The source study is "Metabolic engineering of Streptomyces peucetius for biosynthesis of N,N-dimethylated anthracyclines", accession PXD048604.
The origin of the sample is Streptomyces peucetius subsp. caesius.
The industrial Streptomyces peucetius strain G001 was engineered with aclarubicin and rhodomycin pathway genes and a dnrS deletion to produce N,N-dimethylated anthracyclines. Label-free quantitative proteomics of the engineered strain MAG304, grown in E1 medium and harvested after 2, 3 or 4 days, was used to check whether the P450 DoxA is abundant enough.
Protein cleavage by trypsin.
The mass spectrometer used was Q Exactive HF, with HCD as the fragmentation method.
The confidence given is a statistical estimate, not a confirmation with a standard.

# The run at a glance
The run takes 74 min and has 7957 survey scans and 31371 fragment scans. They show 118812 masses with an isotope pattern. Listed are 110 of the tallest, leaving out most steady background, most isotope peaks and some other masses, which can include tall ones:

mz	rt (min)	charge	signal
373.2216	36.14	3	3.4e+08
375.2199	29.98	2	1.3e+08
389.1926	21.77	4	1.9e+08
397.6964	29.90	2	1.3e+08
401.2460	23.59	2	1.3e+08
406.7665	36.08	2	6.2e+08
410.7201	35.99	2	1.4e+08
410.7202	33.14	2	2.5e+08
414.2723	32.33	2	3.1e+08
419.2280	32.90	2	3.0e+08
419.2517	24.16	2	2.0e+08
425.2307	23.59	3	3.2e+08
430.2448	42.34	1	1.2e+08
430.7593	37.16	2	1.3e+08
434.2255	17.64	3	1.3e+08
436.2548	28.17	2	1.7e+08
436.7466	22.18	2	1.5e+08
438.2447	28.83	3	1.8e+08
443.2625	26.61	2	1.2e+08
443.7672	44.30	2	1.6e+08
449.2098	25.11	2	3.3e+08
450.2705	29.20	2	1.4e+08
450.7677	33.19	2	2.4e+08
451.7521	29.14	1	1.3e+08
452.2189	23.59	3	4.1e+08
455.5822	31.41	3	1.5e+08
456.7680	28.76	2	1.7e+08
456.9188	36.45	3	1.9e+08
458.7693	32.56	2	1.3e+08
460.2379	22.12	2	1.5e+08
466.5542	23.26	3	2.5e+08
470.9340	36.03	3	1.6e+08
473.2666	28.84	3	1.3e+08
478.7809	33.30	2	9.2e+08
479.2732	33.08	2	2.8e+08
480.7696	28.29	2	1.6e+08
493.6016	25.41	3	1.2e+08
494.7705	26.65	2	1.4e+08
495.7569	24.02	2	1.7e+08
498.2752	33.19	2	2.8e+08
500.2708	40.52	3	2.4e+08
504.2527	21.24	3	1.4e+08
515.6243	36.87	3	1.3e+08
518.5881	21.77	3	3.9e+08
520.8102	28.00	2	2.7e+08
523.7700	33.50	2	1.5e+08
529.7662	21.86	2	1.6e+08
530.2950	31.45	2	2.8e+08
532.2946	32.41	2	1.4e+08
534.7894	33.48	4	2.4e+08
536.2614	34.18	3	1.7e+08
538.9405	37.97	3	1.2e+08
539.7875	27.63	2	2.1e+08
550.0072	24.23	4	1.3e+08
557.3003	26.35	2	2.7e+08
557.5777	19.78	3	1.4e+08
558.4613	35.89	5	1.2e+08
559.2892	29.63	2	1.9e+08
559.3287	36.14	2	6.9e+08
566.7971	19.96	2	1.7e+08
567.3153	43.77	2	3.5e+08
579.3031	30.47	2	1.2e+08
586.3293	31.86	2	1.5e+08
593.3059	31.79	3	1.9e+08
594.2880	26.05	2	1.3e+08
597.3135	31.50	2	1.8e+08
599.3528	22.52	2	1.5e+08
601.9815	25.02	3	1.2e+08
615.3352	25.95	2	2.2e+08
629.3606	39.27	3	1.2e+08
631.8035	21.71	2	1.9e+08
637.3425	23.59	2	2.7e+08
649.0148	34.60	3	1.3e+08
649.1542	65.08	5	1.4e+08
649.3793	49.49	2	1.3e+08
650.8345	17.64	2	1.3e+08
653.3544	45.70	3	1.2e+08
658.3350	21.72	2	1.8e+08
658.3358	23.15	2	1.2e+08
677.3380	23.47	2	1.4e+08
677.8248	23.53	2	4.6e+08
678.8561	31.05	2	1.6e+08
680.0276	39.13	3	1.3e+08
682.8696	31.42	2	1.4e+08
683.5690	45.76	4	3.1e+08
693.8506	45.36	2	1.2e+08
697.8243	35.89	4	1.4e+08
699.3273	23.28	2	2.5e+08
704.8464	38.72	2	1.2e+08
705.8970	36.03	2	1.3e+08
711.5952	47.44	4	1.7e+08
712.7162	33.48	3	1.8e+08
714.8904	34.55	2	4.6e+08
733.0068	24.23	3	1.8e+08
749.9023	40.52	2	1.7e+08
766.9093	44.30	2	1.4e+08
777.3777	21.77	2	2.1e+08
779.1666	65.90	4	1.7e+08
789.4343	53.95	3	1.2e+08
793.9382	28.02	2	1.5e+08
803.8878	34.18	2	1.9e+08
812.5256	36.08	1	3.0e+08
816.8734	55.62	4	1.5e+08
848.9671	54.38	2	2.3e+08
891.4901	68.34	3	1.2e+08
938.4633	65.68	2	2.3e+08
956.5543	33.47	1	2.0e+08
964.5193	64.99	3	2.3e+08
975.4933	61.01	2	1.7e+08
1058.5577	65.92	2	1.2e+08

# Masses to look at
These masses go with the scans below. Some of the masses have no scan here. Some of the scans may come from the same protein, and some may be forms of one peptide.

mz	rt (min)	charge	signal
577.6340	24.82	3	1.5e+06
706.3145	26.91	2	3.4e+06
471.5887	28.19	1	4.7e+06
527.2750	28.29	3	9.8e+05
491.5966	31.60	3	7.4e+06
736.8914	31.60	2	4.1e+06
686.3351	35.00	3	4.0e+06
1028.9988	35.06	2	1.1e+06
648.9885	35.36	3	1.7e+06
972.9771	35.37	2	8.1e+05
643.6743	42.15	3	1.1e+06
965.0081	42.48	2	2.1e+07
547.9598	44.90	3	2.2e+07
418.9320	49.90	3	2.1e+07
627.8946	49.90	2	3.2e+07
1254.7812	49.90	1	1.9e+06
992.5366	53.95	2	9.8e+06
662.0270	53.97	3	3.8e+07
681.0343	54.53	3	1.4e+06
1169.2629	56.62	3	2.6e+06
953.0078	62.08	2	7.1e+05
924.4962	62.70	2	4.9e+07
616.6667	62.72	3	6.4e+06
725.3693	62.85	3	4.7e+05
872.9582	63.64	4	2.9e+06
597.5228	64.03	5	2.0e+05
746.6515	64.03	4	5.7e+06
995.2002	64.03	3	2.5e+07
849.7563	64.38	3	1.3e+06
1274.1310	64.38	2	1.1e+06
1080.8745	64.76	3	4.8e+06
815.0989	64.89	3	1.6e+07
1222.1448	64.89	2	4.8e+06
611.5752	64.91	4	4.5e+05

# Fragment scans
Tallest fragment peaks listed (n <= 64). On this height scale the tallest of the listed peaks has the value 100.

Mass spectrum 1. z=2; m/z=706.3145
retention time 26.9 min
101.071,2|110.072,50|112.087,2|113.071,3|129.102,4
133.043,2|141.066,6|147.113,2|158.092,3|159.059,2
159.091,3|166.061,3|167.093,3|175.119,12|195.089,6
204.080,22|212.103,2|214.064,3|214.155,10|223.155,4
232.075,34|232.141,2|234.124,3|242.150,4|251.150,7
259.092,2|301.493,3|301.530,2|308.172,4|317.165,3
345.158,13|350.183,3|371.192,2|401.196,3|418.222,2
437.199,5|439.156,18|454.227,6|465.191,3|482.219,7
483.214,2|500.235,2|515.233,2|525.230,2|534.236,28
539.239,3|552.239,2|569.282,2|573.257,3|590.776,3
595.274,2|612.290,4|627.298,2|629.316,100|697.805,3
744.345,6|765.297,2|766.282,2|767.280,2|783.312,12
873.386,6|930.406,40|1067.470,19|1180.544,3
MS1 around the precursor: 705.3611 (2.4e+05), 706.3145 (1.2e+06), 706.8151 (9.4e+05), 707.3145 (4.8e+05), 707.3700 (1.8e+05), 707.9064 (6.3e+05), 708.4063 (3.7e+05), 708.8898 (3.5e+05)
Possible identities: {"C(cam)AIHGEDPNWGR": 0.98}
Protein: Arginine biosynthesis bifunctional protein ArgJ (argJ, A0ABY6I592)
Peaks accounted for: imm. H at 110.072, imm. R-NH3 at 112.087, a1 at 133.043, y1-NH3 at 158.092, imm. W at 159.091, int(HG-CO) at 167.093, y1 at 175.119, int(HG) at 195.089, a2 at 204.080, int(PN) at 212.103, b2-H2O at 214.064, int(IH-CO) at 223.155, b2 at 232.075, y2 at 232.141, int(IH) at 251.150, int(IHG) at 308.172, a3 at 317.165, b3 at 345.158, y3-NH3 at 401.196, y3 at 418.222, y7^2 at 437.199, int(HGED) at 439.156, a4 at 454.227, b4 at 482.219, y4-NH3 at 515.233, y9-H2O^2 at 525.230, y9^2 at 534.236, b5 at 539.239, y10^2 at 590.776, y5-NH3 at 612.290, y5 at 629.316, parent-NH3^2 at 697.805, y6 at 744.345, b7-H2O at 765.297, b7 at 783.312, y7 at 873.386, y8 at 930.406, y9 at 1067.470, y10 at 1180.544

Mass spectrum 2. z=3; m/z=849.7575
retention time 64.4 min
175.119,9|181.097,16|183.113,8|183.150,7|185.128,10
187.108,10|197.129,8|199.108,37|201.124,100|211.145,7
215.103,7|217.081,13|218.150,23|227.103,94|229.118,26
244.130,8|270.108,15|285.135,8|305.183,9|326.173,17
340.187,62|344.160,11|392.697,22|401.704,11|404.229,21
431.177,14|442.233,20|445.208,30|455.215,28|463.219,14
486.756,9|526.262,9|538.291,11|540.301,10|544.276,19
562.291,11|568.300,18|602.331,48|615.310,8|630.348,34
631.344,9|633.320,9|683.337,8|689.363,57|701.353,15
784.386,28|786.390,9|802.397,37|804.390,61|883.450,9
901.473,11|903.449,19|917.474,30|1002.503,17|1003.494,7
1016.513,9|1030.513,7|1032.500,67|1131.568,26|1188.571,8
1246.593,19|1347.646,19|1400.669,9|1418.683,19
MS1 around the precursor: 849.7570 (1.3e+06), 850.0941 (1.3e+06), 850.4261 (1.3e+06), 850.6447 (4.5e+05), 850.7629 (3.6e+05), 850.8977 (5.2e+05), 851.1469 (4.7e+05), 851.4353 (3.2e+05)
Possible identities: {"DLPELPTYTVATDVDIDSPTWAK": 0.99}
Peaks accounted for: int(PT-H2O) at 181.097, int(LP-CO) at 183.150, int(DV-CO) at 187.108, int(PT) at 199.108, a2 at 201.124, int(LP) at 211.145, int(DV) at 215.103, int(TD) at 217.081, y2 at 218.150, int(PE) at 227.103, b2 at 229.118, b3 at 326.173, int(LPE) at 340.187, y3 at 404.229, int(TDVD) at 431.177, b4 at 455.215, int(PTYT) at 463.219, int(PELPT) at 538.291, a5 at 540.301, int(PTYTV) at 562.291, b5 at 568.300, y5 at 602.331, y6 at 689.363, int(PELPTY) at 701.353, y7 at 804.390, y8 at 917.474, b9 at 1030.513, y9 at 1032.500, y10 at 1131.568, y11 at 1246.593, y12 at 1347.646, y13-H2O at 1400.669, y13 at 1418.683

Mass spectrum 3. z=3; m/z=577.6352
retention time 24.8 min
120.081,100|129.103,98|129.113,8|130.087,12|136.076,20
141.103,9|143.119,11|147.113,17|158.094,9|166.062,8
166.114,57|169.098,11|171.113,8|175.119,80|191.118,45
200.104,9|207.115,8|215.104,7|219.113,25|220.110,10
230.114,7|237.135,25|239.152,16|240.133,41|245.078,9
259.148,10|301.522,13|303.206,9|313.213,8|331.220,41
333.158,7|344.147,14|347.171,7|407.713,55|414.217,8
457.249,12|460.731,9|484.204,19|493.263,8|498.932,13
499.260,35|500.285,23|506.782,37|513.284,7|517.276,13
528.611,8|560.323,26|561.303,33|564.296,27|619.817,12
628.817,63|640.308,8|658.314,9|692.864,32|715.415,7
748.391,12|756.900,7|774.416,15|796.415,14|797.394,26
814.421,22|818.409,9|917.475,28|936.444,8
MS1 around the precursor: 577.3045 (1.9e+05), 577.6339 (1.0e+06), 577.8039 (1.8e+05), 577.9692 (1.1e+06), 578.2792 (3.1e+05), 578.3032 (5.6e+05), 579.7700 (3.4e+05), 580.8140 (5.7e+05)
Possible identities: {"FAQKEDVVPAEADRR": 0.99}
Protein: NADH-quinone oxidoreductase subunit H (nuoH, A0ABY6I9U4)
Peaks accounted for: imm. F at 120.081, imm. R at 129.113, int(PA-CO) at 141.103, y1-NH3 at 158.094, y2^2 at 166.114, int(PA) at 169.098, y1 at 175.119, a2 at 191.118, int(AQ) at 200.104, int(DV) at 215.104, b2 at 219.113, int(ED) at 245.078, y4^2 at 259.148, y2-H2O at 313.213, y2 at 331.220, int(EDV) at 344.147, b3 at 347.171, y7^2 at 407.713, y8^2 at 457.249, int(PAEAD) at 484.204, y9^2 at 506.782, y14^3 at 528.611, y10^2 at 564.296, y11-H2O^2 at 619.817, y11^2 at 628.817, int(PAEADR) at 640.308, y12^2 at 692.864, y13^2 at 756.900, y7-H2O at 796.415, y7-NH3 at 797.394, y7 at 814.421, b7 at 818.409, b8 at 917.475

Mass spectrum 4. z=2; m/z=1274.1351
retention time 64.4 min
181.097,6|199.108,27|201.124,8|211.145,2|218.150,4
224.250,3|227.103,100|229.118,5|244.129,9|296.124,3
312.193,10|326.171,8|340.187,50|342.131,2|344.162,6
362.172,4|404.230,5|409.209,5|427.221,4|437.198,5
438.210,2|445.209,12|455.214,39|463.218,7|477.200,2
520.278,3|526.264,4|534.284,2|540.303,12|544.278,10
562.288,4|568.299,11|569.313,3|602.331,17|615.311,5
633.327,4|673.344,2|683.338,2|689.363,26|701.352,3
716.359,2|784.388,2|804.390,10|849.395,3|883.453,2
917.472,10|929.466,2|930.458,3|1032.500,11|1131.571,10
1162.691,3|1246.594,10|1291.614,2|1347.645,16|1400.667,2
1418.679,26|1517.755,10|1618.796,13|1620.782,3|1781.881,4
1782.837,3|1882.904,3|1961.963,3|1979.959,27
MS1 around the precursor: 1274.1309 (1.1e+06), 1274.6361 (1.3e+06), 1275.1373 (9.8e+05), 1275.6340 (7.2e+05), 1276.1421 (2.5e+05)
The same neutral mass as scan 2, in a different charge state and at about the same time. Recurring here: scan 2's y6, y7, y8, y9, y10, y11, y12 and y13.
Possible identities: {"DLPELPTYTVATDVDIDSPTWAK": 0.99}
Peaks accounted for: int(PT-H2O) at 181.097, int(PT) at 199.108, a2 at 201.124, int(LP) at 211.145, y2 at 218.150, int(PE) at 227.103, b2 at 229.118, int(LPT) at 312.193, b3 at 326.171, int(LPE) at 340.187, int(PTY-H2O) at 344.162, int(PTY) at 362.172, y3 at 404.230, a4 at 427.221, b4 at 455.214, int(PTYT) at 463.218, a5 at 540.303, int(PTYTV) at 562.288, b5 at 568.299, y5 at 602.331, int(PTYTVA) at 633.327, y6 at 689.363, int(PELPTY) at 701.352, y7 at 804.390, y8 at 917.472, b8 at 929.466, y9 at 1032.500, y10 at 1131.571, y11 at 1246.594, y12 at 1347.645, y13-H2O at 1400.667, y13 at 1418.679, y14 at 1517.755, y15 at 1618.796, y17 at 1882.904, y18-H2O at 1961.963, y18 at 1979.959

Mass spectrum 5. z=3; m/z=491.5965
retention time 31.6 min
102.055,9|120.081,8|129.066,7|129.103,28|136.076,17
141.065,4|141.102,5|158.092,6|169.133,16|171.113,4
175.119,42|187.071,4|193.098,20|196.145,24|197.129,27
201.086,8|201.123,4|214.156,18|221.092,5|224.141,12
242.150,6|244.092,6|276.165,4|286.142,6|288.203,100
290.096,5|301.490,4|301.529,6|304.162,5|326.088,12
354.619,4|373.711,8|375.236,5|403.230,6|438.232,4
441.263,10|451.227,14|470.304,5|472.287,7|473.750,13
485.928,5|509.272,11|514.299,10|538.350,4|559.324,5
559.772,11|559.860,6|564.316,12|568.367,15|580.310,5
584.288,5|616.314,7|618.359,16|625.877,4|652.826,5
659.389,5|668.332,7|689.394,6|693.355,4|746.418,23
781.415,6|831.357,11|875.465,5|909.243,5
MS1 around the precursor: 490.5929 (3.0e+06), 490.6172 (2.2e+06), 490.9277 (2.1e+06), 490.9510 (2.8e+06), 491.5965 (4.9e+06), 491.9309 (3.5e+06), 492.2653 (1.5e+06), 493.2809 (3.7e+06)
Possible identities: {"QLIGDAEGASKDIR": 0.99}
Protein: Arginine biosynthesis bifunctional protein ArgJ (argJ, A0ABY6I592)
Peaks accounted for: imm. E at 102.055, int(GA) at 129.066, y1-NH3 at 158.092, int(IG) at 171.113, y1 at 175.119, int(DA) at 187.071, int(AE) at 201.086, a2 at 214.156, b2-H2O at 224.141, b2 at 242.150, int(GDA) at 244.092, int(IGD) at 286.142, y2 at 288.203, y7^2 at 373.711, y3 at 403.230, y8^2 at 438.232, y9^2 at 473.750, parent-NH3^3 at 485.928, b5-H2O at 509.272, y4-NH3 at 514.299, y11^2 at 559.772, b6-H2O at 580.310, b12-H2O^2 at 584.288, y12^2 at 616.314, y5 at 618.359, y6 at 689.394, y7 at 746.418, y8 at 875.465

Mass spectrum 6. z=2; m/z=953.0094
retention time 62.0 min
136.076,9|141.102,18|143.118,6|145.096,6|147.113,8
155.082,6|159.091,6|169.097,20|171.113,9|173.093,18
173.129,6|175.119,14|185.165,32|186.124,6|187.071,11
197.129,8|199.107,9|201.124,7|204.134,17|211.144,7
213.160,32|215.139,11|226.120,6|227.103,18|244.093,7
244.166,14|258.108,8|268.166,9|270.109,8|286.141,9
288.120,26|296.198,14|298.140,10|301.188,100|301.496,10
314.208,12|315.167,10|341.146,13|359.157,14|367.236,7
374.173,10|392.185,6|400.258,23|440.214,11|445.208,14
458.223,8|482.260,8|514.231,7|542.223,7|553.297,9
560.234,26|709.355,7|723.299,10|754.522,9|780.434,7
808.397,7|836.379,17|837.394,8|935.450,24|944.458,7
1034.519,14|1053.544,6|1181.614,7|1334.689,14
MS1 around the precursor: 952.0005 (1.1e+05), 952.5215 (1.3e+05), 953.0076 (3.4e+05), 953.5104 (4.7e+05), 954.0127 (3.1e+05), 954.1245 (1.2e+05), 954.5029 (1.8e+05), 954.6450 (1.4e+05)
Possible identities: {"VLTADAPEFADYLVVPK(cam)": 0.40}
Protein: Electron transfer flavoprotein subunit alpha/FixB family protein (OGH68_04225, A0ABY6I1B5), if the peptide is right
Peaks accounted for: imm. Y at 136.076, a2 at 185.165, y1-H2O at 186.124, y1 at 204.134, b2 at 213.160, int(ADA) at 258.108, int(TAD-H2O) at 270.109, int(TAD) at 288.120, b3-H2O at 296.198, int(APE) at 298.140, y2 at 301.188, b3 at 314.208, int(TADA) at 359.157, b4-H2O at 367.236, int(PEF) at 374.173, int(DYL) at 392.185, y3 at 400.258, int(APEF) at 445.208, b5-H2O at 482.260, b6-H2O at 553.297, int(PEFAD) at 560.234, int(PEFADY) at 723.299, y11 at 1334.689

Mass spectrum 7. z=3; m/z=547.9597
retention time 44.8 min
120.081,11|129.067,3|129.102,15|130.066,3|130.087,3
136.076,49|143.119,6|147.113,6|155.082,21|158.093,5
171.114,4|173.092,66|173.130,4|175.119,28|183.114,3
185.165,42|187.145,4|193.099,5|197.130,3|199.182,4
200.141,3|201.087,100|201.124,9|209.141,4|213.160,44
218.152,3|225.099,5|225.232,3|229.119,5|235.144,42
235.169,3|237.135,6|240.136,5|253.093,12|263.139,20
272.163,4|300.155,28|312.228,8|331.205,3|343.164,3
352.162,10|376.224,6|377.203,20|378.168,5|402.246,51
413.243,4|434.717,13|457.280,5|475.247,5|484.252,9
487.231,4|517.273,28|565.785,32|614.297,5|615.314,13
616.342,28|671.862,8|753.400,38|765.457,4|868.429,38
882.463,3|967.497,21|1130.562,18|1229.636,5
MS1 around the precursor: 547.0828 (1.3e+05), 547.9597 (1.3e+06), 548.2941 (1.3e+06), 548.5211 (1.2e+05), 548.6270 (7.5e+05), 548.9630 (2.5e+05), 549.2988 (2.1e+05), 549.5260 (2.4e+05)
Possible identities: {"AEVLVYVDHVDGAVR": 0.99}
Protein: Electron transfer flavoprotein subunit alpha/FixB family protein (OGH68_04225, A0ABY6I1B5)
Peaks accounted for: int(GA) at 129.067, imm. Y at 136.076, int(AV-CO) at 143.119, y1-NH3 at 158.093, int(AV) at 171.114, a2 at 173.092, y1 at 175.119, int(VL-CO) at 185.165, b2 at 201.087, int(EV-CO) at 201.124, int(HV-CO) at 209.141, int(VL) at 213.160, int(DH-CO) at 225.099, int(EV) at 229.119, int(VY-CO) at 235.144, int(HV) at 237.135, int(DH) at 253.093, int(VY) at 263.139, a3 at 272.163, b3 at 300.155, int(VLV) at 312.228, int(VDGA) at 343.164, int(VDH) at 352.162, int(LVY) at 376.224, y7^2 at 377.203, int(YVD) at 378.168, y4 at 402.246, b4 at 413.243, y8^2 at 434.717, y9-H2O^2 at 475.247, y9^2 at 484.252, y5 at 517.273, y10^2 at 565.785, y11^2 at 615.314, y6 at 616.342, y12^2 at 671.862, y7 at 753.400, y8 at 868.429, y9 at 967.497, y10 at 1130.562, y11 at 1229.636

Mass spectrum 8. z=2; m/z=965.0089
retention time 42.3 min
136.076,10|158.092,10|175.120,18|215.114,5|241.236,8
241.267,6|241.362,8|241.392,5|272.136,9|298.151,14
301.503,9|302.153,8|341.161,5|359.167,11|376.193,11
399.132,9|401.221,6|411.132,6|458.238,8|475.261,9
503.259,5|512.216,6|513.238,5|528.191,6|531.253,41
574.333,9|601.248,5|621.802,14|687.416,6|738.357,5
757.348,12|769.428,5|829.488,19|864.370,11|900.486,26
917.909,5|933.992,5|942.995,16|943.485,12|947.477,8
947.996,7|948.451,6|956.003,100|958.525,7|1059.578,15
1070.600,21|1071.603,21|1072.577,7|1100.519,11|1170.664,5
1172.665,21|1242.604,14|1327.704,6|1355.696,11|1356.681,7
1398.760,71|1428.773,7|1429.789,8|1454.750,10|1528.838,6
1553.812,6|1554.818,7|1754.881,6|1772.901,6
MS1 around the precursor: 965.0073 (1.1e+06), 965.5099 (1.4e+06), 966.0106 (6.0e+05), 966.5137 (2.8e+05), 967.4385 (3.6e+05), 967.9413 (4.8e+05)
Possible identities: {"ESTGRPELTEAAIVVSGGR": 0.99}
Protein: Electron transfer flavoprotein subunit alpha/FixB family protein (OGH68_04225, A0ABY6I1B5)
Peaks accounted for: y1-NH3 at 158.092, y1 at 175.120, y2-NH3 at 215.114, y3-NH3 at 272.136, y4-NH3 at 359.167, y4 at 376.193, y5-NH3 at 458.238, y5 at 475.261, a5 at 503.259, b5-H2O at 513.238, b5 at 531.253, y6 at 574.333, b12^2 at 621.802, y7 at 687.416, b7 at 757.348, y15-NH3^2 at 769.428, y9 at 829.488, y18^2 at 900.486, parent-H2O^2 at 956.003, y10 at 958.525, y11 at 1059.578, b10 at 1100.519, y12 at 1172.665, b12 at 1242.604, b13 at 1355.696, y14 at 1398.760, b14 at 1454.750, b15 at 1553.812, b15+i at 1554.818, b18 at 1754.881

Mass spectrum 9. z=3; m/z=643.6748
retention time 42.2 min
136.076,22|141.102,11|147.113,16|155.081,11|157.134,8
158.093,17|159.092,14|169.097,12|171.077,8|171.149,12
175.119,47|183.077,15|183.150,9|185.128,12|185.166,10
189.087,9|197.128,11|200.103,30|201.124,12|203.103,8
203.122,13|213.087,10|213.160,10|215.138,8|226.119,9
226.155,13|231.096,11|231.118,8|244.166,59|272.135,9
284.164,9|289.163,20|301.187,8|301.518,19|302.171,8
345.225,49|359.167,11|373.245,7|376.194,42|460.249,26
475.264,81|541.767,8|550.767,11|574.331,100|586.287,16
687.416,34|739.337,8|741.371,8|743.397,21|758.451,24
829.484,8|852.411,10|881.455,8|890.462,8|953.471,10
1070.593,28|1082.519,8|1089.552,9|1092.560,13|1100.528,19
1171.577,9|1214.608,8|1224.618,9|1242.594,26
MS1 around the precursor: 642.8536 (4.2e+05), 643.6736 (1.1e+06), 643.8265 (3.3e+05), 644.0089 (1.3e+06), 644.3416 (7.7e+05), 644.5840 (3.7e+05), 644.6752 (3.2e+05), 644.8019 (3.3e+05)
The same neutral mass as scan 8, at another charge and at about the same time. Shared peaks include scan 8's b10, b12, y1, y4, y5, y6, y7 and y9.
Possible identities: {"ESTGRPELTEAAIVVSGGR": 0.90}
Protein: Electron transfer flavoprotein subunit alpha/FixB family protein (OGH68_04225, A0ABY6I1B5)
Peaks accounted for: int(AI-CO) at 157.134, y1-NH3 at 158.093, y1 at 175.119, int(AI) at 185.128, int(IV-CO) at 185.166, a2 at 189.087, int(LT-H2O) at 197.128, int(TE-CO) at 203.103, int(TE-H2O) at 213.087, int(IV) at 213.160, int(LT) at 215.138, int(TE) at 231.096, y3-NH3 at 272.135, y3 at 289.163, y4-NH3 at 359.167, y4 at 376.194, y5 at 475.264, b10-H2O^2 at 541.767, b10^2 at 550.767, y6 at 574.331, b11^2 at 586.287, y7 at 687.416, b7-H2O at 739.337, y8 at 758.451, y9 at 829.484, b8-H2O at 852.411, b9-H2O at 953.471, b10-H2O at 1082.519, b10 at 1100.528, b11 at 1171.577, a12 at 1214.608, b12 at 1242.594

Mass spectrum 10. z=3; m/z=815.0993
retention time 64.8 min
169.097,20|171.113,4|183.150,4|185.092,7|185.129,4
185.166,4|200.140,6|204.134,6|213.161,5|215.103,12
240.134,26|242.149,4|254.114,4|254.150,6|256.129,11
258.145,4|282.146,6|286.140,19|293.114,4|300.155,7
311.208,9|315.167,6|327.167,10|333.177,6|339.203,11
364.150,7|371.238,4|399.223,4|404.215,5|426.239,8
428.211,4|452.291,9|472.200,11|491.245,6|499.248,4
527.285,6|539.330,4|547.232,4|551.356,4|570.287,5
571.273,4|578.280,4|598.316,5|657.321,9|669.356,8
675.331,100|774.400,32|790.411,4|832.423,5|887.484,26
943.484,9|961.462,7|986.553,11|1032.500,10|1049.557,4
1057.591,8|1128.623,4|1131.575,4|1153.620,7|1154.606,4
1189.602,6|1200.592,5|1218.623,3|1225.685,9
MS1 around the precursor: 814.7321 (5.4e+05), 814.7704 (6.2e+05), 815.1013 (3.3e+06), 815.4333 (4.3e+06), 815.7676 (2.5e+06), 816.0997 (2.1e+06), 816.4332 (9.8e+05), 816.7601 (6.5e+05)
Possible identities: {"VDALQAAYEAVSPAAVLVPSSAEGK": 0.99}
Protein: Electron transfer flavoprotein subunit alpha/FixB family protein (OGH68_04225, A0ABY6I1B5)
Peaks accounted for: int(PA) at 169.097, int(AV) at 171.113, int(SP) at 185.092, int(AL) at 185.129, int(VL-CO) at 185.166, y2 at 204.134, int(VL) at 213.161, b2 at 215.103, int(PAA) at 240.134, int(LQ) at 242.149, int(SPA) at 256.129, a3 at 258.145, b3 at 286.140, int(YE) at 293.114, int(DAL) at 300.155, y3-H2O at 315.167, int(SPAA) at 327.167, y3 at 333.177, int(PAAV) at 339.203, int(AYE) at 364.150, b4 at 399.223, y4 at 404.215, int(DALQ) at 428.211, int(PAAVL) at 452.291, y5 at 491.245, b5 at 527.285, int(PAAVLV) at 551.356, y6 at 578.280, b6 at 598.316, y7-H2O at 657.321, b7 at 669.356, y7 at 675.331, y8 at 774.400, b8 at 832.423, y9 at 887.484, b9 at 961.462, y10 at 986.553, b10 at 1032.500, y11 at 1057.591, y12 at 1128.623, b11 at 1131.575, b12-H2O at 1200.592, y13 at 1225.685

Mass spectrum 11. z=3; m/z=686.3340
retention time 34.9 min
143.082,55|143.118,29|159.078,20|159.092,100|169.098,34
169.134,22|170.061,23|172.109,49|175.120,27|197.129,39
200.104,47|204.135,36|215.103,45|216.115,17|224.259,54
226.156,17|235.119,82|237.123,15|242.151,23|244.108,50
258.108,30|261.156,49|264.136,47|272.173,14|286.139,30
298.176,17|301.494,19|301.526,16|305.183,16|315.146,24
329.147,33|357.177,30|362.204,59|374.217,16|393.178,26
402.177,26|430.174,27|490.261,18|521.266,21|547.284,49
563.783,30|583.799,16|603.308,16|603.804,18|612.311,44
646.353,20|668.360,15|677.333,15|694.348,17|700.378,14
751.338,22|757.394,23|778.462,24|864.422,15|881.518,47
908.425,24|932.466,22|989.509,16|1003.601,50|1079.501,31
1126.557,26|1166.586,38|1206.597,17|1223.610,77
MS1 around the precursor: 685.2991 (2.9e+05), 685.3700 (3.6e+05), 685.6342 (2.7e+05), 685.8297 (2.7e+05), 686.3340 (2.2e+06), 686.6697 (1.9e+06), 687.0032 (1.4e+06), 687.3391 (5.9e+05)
Possible identities: not identified

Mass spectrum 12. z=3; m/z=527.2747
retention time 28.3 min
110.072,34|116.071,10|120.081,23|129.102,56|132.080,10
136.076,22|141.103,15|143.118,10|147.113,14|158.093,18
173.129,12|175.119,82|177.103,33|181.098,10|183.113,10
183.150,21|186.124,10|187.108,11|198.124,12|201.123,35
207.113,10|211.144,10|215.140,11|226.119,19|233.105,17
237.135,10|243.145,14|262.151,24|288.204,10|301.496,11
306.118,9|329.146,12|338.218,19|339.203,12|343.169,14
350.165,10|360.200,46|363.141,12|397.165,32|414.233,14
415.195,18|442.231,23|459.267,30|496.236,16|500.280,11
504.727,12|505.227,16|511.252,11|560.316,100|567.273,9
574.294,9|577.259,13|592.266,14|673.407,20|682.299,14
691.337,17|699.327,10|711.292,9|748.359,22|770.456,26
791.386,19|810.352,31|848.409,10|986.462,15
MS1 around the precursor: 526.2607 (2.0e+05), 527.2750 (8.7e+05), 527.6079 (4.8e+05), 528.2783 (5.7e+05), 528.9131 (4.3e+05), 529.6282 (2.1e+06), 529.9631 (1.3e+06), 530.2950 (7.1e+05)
Possible identities: {"VC(cam)HVADQPLTVGQR": 0.99}
Peaks accounted for: imm. H at 110.072, y1-NH3 at 158.093, y1 at 175.119, int(QPL) at 339.203, y3-NH3 at 343.169, y3 at 360.200, b3 at 397.165, y4 at 459.267, b4 at 496.236, y5 at 560.316, b5 at 567.273, y6 at 673.407, b6 at 682.299, y7 at 770.456, b7 at 810.352

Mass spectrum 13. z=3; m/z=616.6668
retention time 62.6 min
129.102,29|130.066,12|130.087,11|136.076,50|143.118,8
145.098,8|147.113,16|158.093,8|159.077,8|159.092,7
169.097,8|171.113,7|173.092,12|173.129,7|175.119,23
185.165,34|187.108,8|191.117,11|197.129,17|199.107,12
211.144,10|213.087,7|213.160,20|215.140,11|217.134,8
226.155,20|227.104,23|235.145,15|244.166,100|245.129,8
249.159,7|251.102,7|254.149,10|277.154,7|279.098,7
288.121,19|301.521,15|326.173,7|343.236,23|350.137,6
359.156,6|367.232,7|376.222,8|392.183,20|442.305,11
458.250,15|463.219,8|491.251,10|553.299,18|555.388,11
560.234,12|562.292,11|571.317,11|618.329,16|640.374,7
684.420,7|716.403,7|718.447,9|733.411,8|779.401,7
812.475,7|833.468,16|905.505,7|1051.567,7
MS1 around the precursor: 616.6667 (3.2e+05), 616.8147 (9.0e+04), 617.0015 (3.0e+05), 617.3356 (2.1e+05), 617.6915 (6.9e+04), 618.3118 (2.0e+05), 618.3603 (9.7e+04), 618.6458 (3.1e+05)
Possible identities: {"VLTADAPEFADYLVVPK": 0.99}
Protein: Electron transfer flavoprotein subunit alpha/FixB family protein (OGH68_04225, A0ABY6I1B5)
Peaks accounted for: y1-H2O at 129.102, y1-NH3 at 130.087, imm. Y at 136.076, int(TA-CO) at 145.098, y1 at 147.113, int(AP) at 169.097, int(TA) at 173.092, a2 at 185.165, int(VP) at 197.129, int(PE-CO) at 199.107, b2 at 213.160, int(LT) at 215.140, y2-H2O at 226.155, int(PE) at 227.104, y2 at 244.166, int(YL-CO) at 249.159, int(DY-CO) at 251.102, int(YL) at 277.154, int(DY) at 279.098, int(TAD) at 288.121, y3 at 343.236, int(ADY) at 350.137, int(TADA) at 359.156, b4-H2O at 367.232, int(YLV) at 376.222, int(DYL) at 392.183, y4 at 442.305, int(ADYL) at 463.219, int(DYLV) at 491.251, b6-H2O at 553.299, y5 at 555.388, int(PEFAD) at 560.234, b6 at 571.317, y6 at 718.447, b8-H2O at 779.401, y7 at 833.468, y9 at 1051.567

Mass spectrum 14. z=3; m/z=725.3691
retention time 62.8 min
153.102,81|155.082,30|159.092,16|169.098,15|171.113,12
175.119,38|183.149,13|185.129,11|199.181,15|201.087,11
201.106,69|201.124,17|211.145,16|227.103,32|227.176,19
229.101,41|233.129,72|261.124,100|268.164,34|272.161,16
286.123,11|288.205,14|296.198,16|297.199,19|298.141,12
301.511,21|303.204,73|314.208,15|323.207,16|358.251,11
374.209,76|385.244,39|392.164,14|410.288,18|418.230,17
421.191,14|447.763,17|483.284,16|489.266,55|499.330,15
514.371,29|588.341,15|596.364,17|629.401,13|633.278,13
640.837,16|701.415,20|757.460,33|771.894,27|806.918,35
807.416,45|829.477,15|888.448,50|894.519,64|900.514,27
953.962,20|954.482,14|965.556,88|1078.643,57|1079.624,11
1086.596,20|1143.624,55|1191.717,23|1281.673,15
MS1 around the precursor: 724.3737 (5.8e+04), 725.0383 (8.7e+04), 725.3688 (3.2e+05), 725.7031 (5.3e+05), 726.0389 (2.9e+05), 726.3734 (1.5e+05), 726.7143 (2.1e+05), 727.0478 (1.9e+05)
Possible identities: {"LGPMYAGGFHGWAQLVADGVK": 0.99}
Protein: NADH-quinone oxidoreductase subunit H (nuoH, A0ABY6I9U4)
Peaks accounted for: b2-H2O at 153.102, imm. W at 159.092, b2 at 171.113, y4-NH3^2 at 201.106, b3 at 268.164, int(GPM) at 286.123, y3 at 303.204, int(PMY) at 392.164, y4 at 418.230, y5 at 489.266, y6 at 588.341, y12^2 at 640.837, y7 at 701.415, y16^2 at 806.918, y16^2+i at 807.416, y8 at 829.477, y17^2 at 888.448, y9 at 900.514, y18^2 at 953.962, y10 at 1086.596, y11 at 1143.624

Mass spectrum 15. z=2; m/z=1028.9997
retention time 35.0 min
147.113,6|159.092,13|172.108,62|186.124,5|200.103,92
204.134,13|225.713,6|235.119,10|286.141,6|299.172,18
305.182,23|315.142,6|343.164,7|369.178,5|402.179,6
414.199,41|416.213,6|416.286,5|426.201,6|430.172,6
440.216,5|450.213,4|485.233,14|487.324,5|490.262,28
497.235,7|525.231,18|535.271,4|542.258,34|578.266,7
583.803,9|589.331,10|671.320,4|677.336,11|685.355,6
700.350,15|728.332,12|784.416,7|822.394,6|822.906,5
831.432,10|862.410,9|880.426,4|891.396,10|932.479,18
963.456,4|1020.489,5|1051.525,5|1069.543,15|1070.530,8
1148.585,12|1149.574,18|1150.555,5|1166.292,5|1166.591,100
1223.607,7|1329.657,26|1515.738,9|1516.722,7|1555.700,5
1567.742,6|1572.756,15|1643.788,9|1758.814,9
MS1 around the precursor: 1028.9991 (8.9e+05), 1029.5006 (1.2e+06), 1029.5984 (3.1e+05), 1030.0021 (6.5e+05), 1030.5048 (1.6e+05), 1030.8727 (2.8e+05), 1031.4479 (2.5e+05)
Possible identities: {"(cam)-AAVDAGWYPHTNQVGQTGK": 0.75}
Protein: Electron transfer flavoprotein subunit alpha/FixB family protein (OGH68_04225, A0ABY6I1B5), if the peptide is right
Peaks accounted for: y1 at 147.113, imm. W at 159.092, a2 at 172.108, y2-H2O at 186.124, b2 at 200.103, y2 at 204.134, int(PH) at 235.119, int(AVD) at 286.141, b3 at 299.172, y3 at 305.182, int(VDAG) at 343.164, b4 at 414.199, y4-NH3 at 416.213, int(DAGW) at 430.172, int(PHTN) at 450.213, b5 at 485.233, y5 at 490.262, y10^2 at 535.271, b6 at 542.258, int(PHTNQ) at 578.266, y11^2 at 583.803, y6 at 589.331, int(PHTNQV) at 677.336, b7 at 728.332, y15^2 at 822.394, y8 at 831.432, b8 at 891.396, y9 at 932.479, parent-NH3^2 at 1020.489, y10-H2O at 1051.525, y10 at 1069.543, y11-H2O at 1148.585, y11-NH3 at 1149.574, y11 at 1166.591, y12 at 1329.657, y13 at 1515.738, b14 at 1567.742, y14 at 1572.756, y15 at 1643.788, y16 at 1758.814

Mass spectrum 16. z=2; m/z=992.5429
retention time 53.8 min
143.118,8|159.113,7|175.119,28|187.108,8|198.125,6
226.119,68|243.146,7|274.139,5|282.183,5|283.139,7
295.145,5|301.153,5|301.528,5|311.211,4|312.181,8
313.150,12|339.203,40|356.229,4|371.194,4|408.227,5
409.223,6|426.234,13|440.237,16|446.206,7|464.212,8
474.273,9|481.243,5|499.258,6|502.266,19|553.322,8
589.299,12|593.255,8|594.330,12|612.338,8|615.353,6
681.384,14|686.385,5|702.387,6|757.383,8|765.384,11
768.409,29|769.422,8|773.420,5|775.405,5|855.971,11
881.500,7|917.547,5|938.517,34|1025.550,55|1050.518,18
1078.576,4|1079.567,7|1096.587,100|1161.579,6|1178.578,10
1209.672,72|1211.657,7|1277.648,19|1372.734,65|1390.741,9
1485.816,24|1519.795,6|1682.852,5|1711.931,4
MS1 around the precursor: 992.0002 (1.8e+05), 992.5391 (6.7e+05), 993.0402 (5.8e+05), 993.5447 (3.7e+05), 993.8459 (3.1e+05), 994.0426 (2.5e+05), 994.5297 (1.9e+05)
Possible identities: {"SVSPQLYIASGISGAIQHR": 0.90}
Protein: Electron transfer flavoprotein subunit alpha/FixB family protein (OGH68_04225, A0ABY6I1B5)
Peaks accounted for: a2 at 159.113, y1 at 175.119, b2 at 187.108, int(PQ-CO) at 198.125, int(PQ) at 226.119, b3 at 274.139, y2 at 312.181, int(SPQ) at 313.150, int(PQL) at 339.203, b4 at 371.194, int(SPQL) at 426.234, y3 at 440.237, b5-H2O at 481.243, b5 at 499.258, int(PQLY) at 502.266, y4 at 553.322, b6-H2O at 594.330, b6 at 612.338, int(PQLYI) at 615.353, y6 at 681.384, int(PQLYIA) at 686.385, b7-H2O at 757.383, y7 at 768.409, b7 at 775.405, y16^2 at 855.971, y8 at 881.500, y9 at 938.517, y10 at 1025.550, y11-H2O at 1078.576, y11-NH3 at 1079.567, y11 at 1096.587, y12 at 1209.672, y13 at 1372.734, y14 at 1485.816
Probably mixed in: DGKYEIVQGLDINEFSR [z=2] - b3 at 301.153, y3 at 409.223, b4 at 464.212, b5 at 593.255, y9 at 1050.518, y10 at 1178.578, y11 at 1277.648, y12 at 1390.741, y14 at 1682.852

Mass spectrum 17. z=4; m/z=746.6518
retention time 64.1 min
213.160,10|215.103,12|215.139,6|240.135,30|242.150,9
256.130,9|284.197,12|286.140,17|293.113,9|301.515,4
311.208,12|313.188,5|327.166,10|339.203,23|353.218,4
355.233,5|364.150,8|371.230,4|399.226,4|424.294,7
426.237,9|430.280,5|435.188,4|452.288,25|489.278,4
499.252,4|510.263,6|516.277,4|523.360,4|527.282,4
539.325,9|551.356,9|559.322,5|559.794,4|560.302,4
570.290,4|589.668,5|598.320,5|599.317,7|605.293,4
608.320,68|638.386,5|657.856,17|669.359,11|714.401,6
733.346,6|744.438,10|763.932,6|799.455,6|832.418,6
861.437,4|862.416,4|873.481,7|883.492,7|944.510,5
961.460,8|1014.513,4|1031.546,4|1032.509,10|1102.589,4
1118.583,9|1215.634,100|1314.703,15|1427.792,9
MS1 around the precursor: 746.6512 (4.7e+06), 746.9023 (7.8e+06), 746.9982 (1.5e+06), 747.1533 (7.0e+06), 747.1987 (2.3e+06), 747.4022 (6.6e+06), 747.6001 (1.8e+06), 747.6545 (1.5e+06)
Compared with scan 10, this peptide measures about 540.30 Da heavier. The peaks in common include that scan's b3, b4, b5, b6, b7, b8, b9 and b10. Shifted by that mass: that scan's y2 to 744.438 (y7 here), y3 to 873.481 (y8 here), y4 to 944.510 (y9 here), y5 to 1031.546 (y10 here), y6 to 1118.583 (y11 here).
Possible identities: {"VDALQAAYEAVSPAAVLVPSSAEGKEIAAR": 0.99}
Protein: Electron transfer flavoprotein subunit alpha/FixB family protein (OGH68_04225, A0ABY6I1B5)
Peaks accounted for: int(VL) at 213.160, b2 at 215.103, int(PAA) at 240.135, int(LQ) at 242.150, int(SPA) at 256.130, int(AVL) at 284.197, b3 at 286.140, int(YE) at 293.113, int(ALQ) at 313.188, int(SPAA) at 327.166, int(PAAV) at 339.203, int(AAVL) at 355.233, int(AYE) at 364.150, a4 at 371.230, b4 at 399.226, y4 at 430.280, int(AAYE) at 435.188, int(PAAVL) at 452.288, b5-NH3 at 510.263, y10^2 at 516.277, b5 at 527.282, int(PAAVLV) at 551.356, y5 at 559.322, y11^2 at 559.794, b6 at 598.320, y12-H2O^2 at 599.317, y12^2 at 608.320, y13^2 at 657.856, b7 at 669.359, y14^2 at 714.401, y7 at 744.438, y15^2 at 763.932, y16^2 at 799.455, b8 at 832.418, y8 at 873.481, y18^2 at 883.492, y9 at 944.510, b9 at 961.460, y10-NH3 at 1014.513, y10 at 1031.546, b10 at 1032.509, y11 at 1118.583, y12 at 1215.634, y13 at 1314.703, y14 at 1427.792

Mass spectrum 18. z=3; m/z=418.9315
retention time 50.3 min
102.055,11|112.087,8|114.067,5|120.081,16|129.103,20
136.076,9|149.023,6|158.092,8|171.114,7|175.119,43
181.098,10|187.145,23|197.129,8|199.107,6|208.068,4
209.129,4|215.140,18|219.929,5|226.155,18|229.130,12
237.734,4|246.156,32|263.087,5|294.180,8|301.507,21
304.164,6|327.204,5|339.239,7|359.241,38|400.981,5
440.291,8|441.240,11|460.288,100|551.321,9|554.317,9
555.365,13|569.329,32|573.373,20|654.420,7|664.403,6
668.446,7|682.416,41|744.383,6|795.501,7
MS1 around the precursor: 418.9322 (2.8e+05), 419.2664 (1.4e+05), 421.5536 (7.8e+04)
Possible identities: {"KPTLELLTLAR": 0.99}
Protein: Electron transfer flavoprotein subunit alpha/FixB family protein (OGH68_04225, A0ABY6I1B5)
Peaks accounted for: imm. E at 102.055, imm. R-NH3 at 112.087, y1-NH3 at 158.092, int(PT-CO) at 171.114, y1 at 175.119, int(PT-H2O) at 181.098, int(TL-CO) at 187.145, int(TL-H2O) at 197.129, int(PT) at 199.107, b2-NH3 at 209.129, int(TL) at 215.140, b2 at 226.155, y2-NH3 at 229.130, y2 at 246.156, b3 at 327.204, y3 at 359.241, b4 at 440.291, y4 at 460.288, b5-H2O at 551.321, int(PTLEL) at 554.317, y5-H2O at 555.365, b5 at 569.329, y5 at 573.373, a6 at 654.420, b6-H2O at 664.403, y6-H2O at 668.446, b6 at 682.416, b7 at 795.501

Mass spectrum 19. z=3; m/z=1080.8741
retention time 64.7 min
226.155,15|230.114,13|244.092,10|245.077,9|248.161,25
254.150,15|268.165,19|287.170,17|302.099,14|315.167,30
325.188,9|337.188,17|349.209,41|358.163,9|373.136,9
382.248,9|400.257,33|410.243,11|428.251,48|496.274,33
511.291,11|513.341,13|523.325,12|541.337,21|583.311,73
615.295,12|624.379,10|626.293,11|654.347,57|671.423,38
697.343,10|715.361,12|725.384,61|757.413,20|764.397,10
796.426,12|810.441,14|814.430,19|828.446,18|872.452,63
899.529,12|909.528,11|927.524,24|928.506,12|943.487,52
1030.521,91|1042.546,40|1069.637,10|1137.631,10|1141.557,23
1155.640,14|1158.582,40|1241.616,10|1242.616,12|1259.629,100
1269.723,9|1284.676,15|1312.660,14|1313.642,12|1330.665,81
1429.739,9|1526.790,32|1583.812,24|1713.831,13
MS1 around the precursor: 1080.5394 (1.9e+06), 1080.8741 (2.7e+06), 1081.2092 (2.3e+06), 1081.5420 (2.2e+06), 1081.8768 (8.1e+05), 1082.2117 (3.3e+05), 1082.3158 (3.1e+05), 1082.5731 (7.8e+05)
Possible identities: {"IGSGIITDAVDLEAGDEGPVATQSAFAASFTTK selected as M+1": 0.99}
Protein: Electron transfer flavoprotein subunit alpha/FixB family protein (OGH68_04225, A0ABY6I1B5)
Peaks accounted for: int(TQ) at 230.114, int(AGD) at 244.092, int(DE) at 245.077, y2 at 248.161, int(GPV) at 254.150, int(PVA) at 268.165, a4 at 287.170, int(GDE) at 302.099, b4 at 315.167, int(GPVA) at 325.188, y3 at 349.209, int(DLE) at 358.163, int(EAGD) at 373.136, a5 at 400.257, b5-H2O at 410.243, b5 at 428.251, y4 at 496.274, a6 at 513.341, b6-H2O at 523.325, b6 at 541.337, y5 at 583.311, b7-H2O at 624.379, y6 at 654.347, y7 at 725.384, b8 at 757.413, b9-H2O at 810.441, b9 at 828.446, y8 at 872.452, b10 at 927.524, y9 at 943.487, y10 at 1030.521, b11 at 1042.546, y11-NH3 at 1141.557, b12 at 1155.640, y11 at 1158.582, y12-H2O at 1241.616, y12-H2O+i at 1242.616, y12 at 1259.629, b13 at 1284.676, y13-H2O at 1312.660, y13-NH3 at 1313.642, y13 at 1330.665, y14 at 1429.739, y15 at 1526.790, y16 at 1583.812, b18 at 1713.831

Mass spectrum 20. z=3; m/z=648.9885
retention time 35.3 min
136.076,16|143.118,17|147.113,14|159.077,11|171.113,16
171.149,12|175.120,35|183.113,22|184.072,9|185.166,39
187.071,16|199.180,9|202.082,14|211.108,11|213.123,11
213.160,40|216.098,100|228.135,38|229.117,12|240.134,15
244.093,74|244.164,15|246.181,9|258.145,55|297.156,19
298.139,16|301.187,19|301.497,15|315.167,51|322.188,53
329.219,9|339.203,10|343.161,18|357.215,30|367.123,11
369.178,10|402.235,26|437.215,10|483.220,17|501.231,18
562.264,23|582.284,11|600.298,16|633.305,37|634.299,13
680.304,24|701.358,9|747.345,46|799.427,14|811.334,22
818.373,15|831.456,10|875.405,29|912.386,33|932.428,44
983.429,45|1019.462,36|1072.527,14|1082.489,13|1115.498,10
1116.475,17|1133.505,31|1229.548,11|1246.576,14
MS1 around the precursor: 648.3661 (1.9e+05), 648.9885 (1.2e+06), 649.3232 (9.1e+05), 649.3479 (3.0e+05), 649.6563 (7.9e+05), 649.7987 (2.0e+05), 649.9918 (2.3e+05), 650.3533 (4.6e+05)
Possible identities: {"GGEVSAVVLNSGGANAC(cam)TGPK": 0.99}
Protein: Arginine biosynthesis bifunctional protein ArgJ (argJ, A0ABY6I592)
Peaks accounted for: int(AV-CO) at 143.118, y1 at 147.113, int(SA) at 159.077, int(AV) at 171.113, int(NS-H2O) at 184.072, int(VL-CO) at 185.166, int(GE) at 187.071, int(NS) at 202.082, int(EV-H2O) at 211.108, int(VL) at 213.160, a3 at 216.098, int(LN) at 228.135, int(EV) at 229.117, int(VSA-H2O) at 240.134, b3 at 244.093, y2 at 244.164, int(VSA) at 258.145, y3 at 301.187, b4 at 343.161, int(VSAV) at 357.215, y4 at 402.235, b6-H2O at 483.220, b6 at 501.231, y5 at 562.264, b7-H2O at 582.284, b7 at 600.298, y6 at 633.305, y7 at 747.345, y8 at 818.373, y9 at 875.405, y10 at 932.428, y11 at 1019.462, y12-H2O at 1115.498, y12-NH3 at 1116.475, y12 at 1133.505, y13-NH3 at 1229.548, y13 at 1246.576
Probably mixed in: TNVATMGADDFR [z=2] - y1 at 175.120, b3 at 315.167, y2 at 322.188, y3 at 437.215, y6 at 680.304, y8 at 912.386, y9 at 983.429, y10 at 1082.489

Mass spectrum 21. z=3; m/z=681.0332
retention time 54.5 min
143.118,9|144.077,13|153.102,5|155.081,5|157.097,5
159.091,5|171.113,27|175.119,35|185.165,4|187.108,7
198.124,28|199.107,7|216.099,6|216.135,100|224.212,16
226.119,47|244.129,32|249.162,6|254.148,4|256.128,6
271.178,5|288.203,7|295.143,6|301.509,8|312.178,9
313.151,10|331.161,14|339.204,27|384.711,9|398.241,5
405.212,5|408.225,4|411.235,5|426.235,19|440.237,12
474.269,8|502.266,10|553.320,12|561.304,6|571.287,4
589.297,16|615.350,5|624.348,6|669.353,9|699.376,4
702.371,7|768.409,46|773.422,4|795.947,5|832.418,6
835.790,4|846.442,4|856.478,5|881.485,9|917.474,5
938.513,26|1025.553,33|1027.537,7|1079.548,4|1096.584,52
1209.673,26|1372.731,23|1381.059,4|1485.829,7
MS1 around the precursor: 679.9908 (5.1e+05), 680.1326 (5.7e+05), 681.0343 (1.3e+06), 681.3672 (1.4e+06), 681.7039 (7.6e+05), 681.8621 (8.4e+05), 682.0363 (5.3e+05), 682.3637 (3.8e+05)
Relative to scan 16, this peptide measures about 57.01 Da heavier. The peaks in common include scan 16's y7, y8, y9, y10, y11, y12, y13 and y14. Moved by the same mass: scan 16's b6 to 669.353, b7 to 832.418.
Possible identities: {"(cam)-SVSPQLYIASGISGAIQHR": 0.75}
Protein: Electron transfer flavoprotein subunit alpha/FixB family protein (OGH68_04225, A0ABY6I1B5), if the peptide is right
Peaks accounted for: int(GI-CO) at 143.118, int(GI) at 171.113, y1 at 175.119, int(VS) at 187.108, int(ASG) at 216.099, a2 at 216.135, b2-H2O at 226.119, b2 at 244.129, y2 at 312.178, b3-H2O at 313.151, b3 at 331.161, int(PQL) at 339.204, y7^2 at 384.711, int(QLY) at 405.212, int(SPQL) at 426.235, y3 at 440.237, int(PQLY) at 502.266, y4 at 553.320, int(PQLYI) at 615.350, y5 at 624.348, b6 at 669.353, y7 at 768.409, b7 at 832.418, y8 at 881.485, y9 at 938.513, y10 at 1025.553, y11-NH3 at 1079.548, y11 at 1096.584, y12 at 1209.673, y13 at 1372.731, y14 at 1485.829

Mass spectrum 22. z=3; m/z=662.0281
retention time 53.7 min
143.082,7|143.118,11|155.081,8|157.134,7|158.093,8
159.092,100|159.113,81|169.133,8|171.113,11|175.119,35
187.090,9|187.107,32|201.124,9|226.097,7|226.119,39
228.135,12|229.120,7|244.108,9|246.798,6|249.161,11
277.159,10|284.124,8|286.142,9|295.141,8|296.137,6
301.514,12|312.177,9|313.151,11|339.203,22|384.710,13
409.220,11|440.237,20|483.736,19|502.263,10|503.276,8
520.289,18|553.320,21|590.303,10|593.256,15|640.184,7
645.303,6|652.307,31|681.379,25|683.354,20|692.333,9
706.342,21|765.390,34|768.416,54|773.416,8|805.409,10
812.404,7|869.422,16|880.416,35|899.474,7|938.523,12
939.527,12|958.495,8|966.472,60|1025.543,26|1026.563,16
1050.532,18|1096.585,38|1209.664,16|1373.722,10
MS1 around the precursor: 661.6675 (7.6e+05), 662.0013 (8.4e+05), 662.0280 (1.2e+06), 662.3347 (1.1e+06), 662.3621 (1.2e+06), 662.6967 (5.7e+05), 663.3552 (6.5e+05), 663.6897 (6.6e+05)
The same neutral mass as scan 16, at another charge and at about the same time. The peaks in common include scan 16's y3, y4, y6, y7, y9, y10, y11 and y12.
Possible identities: {"SVSPQLYIASGISGAIQHR": 0.99}
Protein: Electron transfer flavoprotein subunit alpha/FixB family protein (OGH68_04225, A0ABY6I1B5)
Peaks accounted for: y1-NH3 at 158.093, a2 at 159.113, y1 at 175.119, b2 at 187.107, y4^2 at 277.159, int(SPQ-H2O) at 295.141, y2 at 312.177, int(SPQ) at 313.151, int(PQL) at 339.203, y7^2 at 384.710, y3 at 440.237, int(PQLY) at 502.263, y4 at 553.320, y6 at 681.379, y7 at 768.416, y17^2 at 899.474, y9 at 938.523, y9+i at 939.527, y10 at 1025.543, y11 at 1096.585, y12 at 1209.664
Probably mixed in: DGKYEIVQGLDINEFSR [z=3] - y3 at 409.220, b5 at 593.256, y5 at 652.307, b6 at 706.342, y6 at 765.390, b7 at 805.409, y7 at 880.416

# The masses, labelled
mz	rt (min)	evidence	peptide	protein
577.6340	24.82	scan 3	FAQKEDVVPAEADRR	nuoH
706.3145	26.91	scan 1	C(cam)AIHGEDPNWGR	argJ
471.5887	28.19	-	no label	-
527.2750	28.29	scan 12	VC(cam)HVADQPLTVGQR	-
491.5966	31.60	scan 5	QLIGDAEGASKDIR	argJ
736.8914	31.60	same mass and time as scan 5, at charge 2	QLIGDAEGASKDIR	argJ
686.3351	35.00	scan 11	no label	-
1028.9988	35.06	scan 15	(cam)-AAVDAGWYPHTNQVGQTGK (uncertain)	Electron transfer flavoprotein subunit alpha/FixB family protein (A0ABY6I1B5), if the peptide is right
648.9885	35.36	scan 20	GGEVSAVVLNSGGANAC(cam)TGPK	argJ
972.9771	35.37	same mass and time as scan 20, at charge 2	GGEVSAVVLNSGGANAC(cam)TGPK	argJ
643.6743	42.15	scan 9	ESTGRPELTEAAIVVSGGR	Electron transfer flavoprotein subunit alpha/FixB family protein (A0ABY6I1B5)
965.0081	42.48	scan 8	ESTGRPELTEAAIVVSGGR	Electron transfer flavoprotein subunit alpha/FixB family protein (A0ABY6I1B5)
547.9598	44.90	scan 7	AEVLVYVDHVDGAVR	Electron transfer flavoprotein subunit alpha/FixB family protein (A0ABY6I1B5)
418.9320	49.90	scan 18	KPTLELLTLAR	Electron transfer flavoprotein subunit alpha/FixB family protein (A0ABY6I1B5)
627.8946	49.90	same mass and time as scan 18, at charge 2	KPTLELLTLAR	Electron transfer flavoprotein subunit alpha/FixB family protein (A0ABY6I1B5)
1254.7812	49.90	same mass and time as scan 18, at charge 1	KPTLELLTLAR	Electron transfer flavoprotein subunit alpha/FixB family protein (A0ABY6I1B5)
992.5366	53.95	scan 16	SVSPQLYIASGISGAIQHR	Electron transfer flavoprotein subunit alpha/FixB family protein (A0ABY6I1B5)
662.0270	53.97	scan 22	SVSPQLYIASGISGAIQHR	Electron transfer flavoprotein subunit alpha/FixB family protein (A0ABY6I1B5)
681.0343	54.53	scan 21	(cam)-SVSPQLYIASGISGAIQHR (uncertain)	Electron transfer flavoprotein subunit alpha/FixB family protein (A0ABY6I1B5), if the peptide is right
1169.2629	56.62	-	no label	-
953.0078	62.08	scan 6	VLTADAPEFADYLVVPK(cam) (only a guess)	Electron transfer flavoprotein subunit alpha/FixB family protein (A0ABY6I1B5), if the peptide is right
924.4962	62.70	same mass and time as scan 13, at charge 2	VLTADAPEFADYLVVPK	Electron transfer flavoprotein subunit alpha/FixB family protein (A0ABY6I1B5)
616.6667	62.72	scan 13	VLTADAPEFADYLVVPK	Electron transfer flavoprotein subunit alpha/FixB family protein (A0ABY6I1B5)
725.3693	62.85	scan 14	LGPMYAGGFHGWAQLVADGVK	nuoH
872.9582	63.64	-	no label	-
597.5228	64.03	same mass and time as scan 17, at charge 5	VDALQAAYEAVSPAAVLVPSSAEGKEIAAR	Electron transfer flavoprotein subunit alpha/FixB family protein (A0ABY6I1B5)
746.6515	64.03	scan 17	VDALQAAYEAVSPAAVLVPSSAEGKEIAAR	Electron transfer flavoprotein subunit alpha/FixB family protein (A0ABY6I1B5)
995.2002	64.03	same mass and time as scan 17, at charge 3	VDALQAAYEAVSPAAVLVPSSAEGKEIAAR	Electron transfer flavoprotein subunit alpha/FixB family protein (A0ABY6I1B5)
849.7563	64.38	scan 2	DLPELPTYTVATDVDIDSPTWAK	-
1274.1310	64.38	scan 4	DLPELPTYTVATDVDIDSPTWAK	-
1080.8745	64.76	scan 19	IGSGIITDAVDLEAGDEGPVATQSAFAASFTTK selected as M+1	Electron transfer flavoprotein subunit alpha/FixB family protein (A0ABY6I1B5)
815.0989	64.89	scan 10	VDALQAAYEAVSPAAVLVPSSAEGK	Electron transfer flavoprotein subunit alpha/FixB family protein (A0ABY6I1B5)
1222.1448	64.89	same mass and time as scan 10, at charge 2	VDALQAAYEAVSPAAVLVPSSAEGK	Electron transfer flavoprotein subunit alpha/FixB family protein (A0ABY6I1B5)
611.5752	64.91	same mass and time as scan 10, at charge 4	VDALQAAYEAVSPAAVLVPSSAEGK	Electron transfer flavoprotein subunit alpha/FixB family protein (A0ABY6I1B5)

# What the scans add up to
- Scans 1, 5 and 20: 3 peptides of Arginine biosynthesis bifunctional protein ArgJ (argJ, A0ABY6I592). These scans cover residues 61-81, 253-266 and 293-304 of its 383 residues.
- Scans 3 and 14: 2 peptides of NADH-quinone oxidoreductase subunit H (nuoH, A0ABY6I9U4). These scans cover residues 40-75 of its 321 residues.
- Scans 7, 8, 9, 10, 13, 16, 17, 18, 19 and 22: 8 peptides of Electron transfer flavoprotein subunit alpha/FixB family protein (OGH68_04225, A0ABY6I1B5). These scans cover residues 2-27, 56-102, 107-139, 190-208 and 254-272 of its 320 residues. Scans 6, 15 and 21 may belong here too.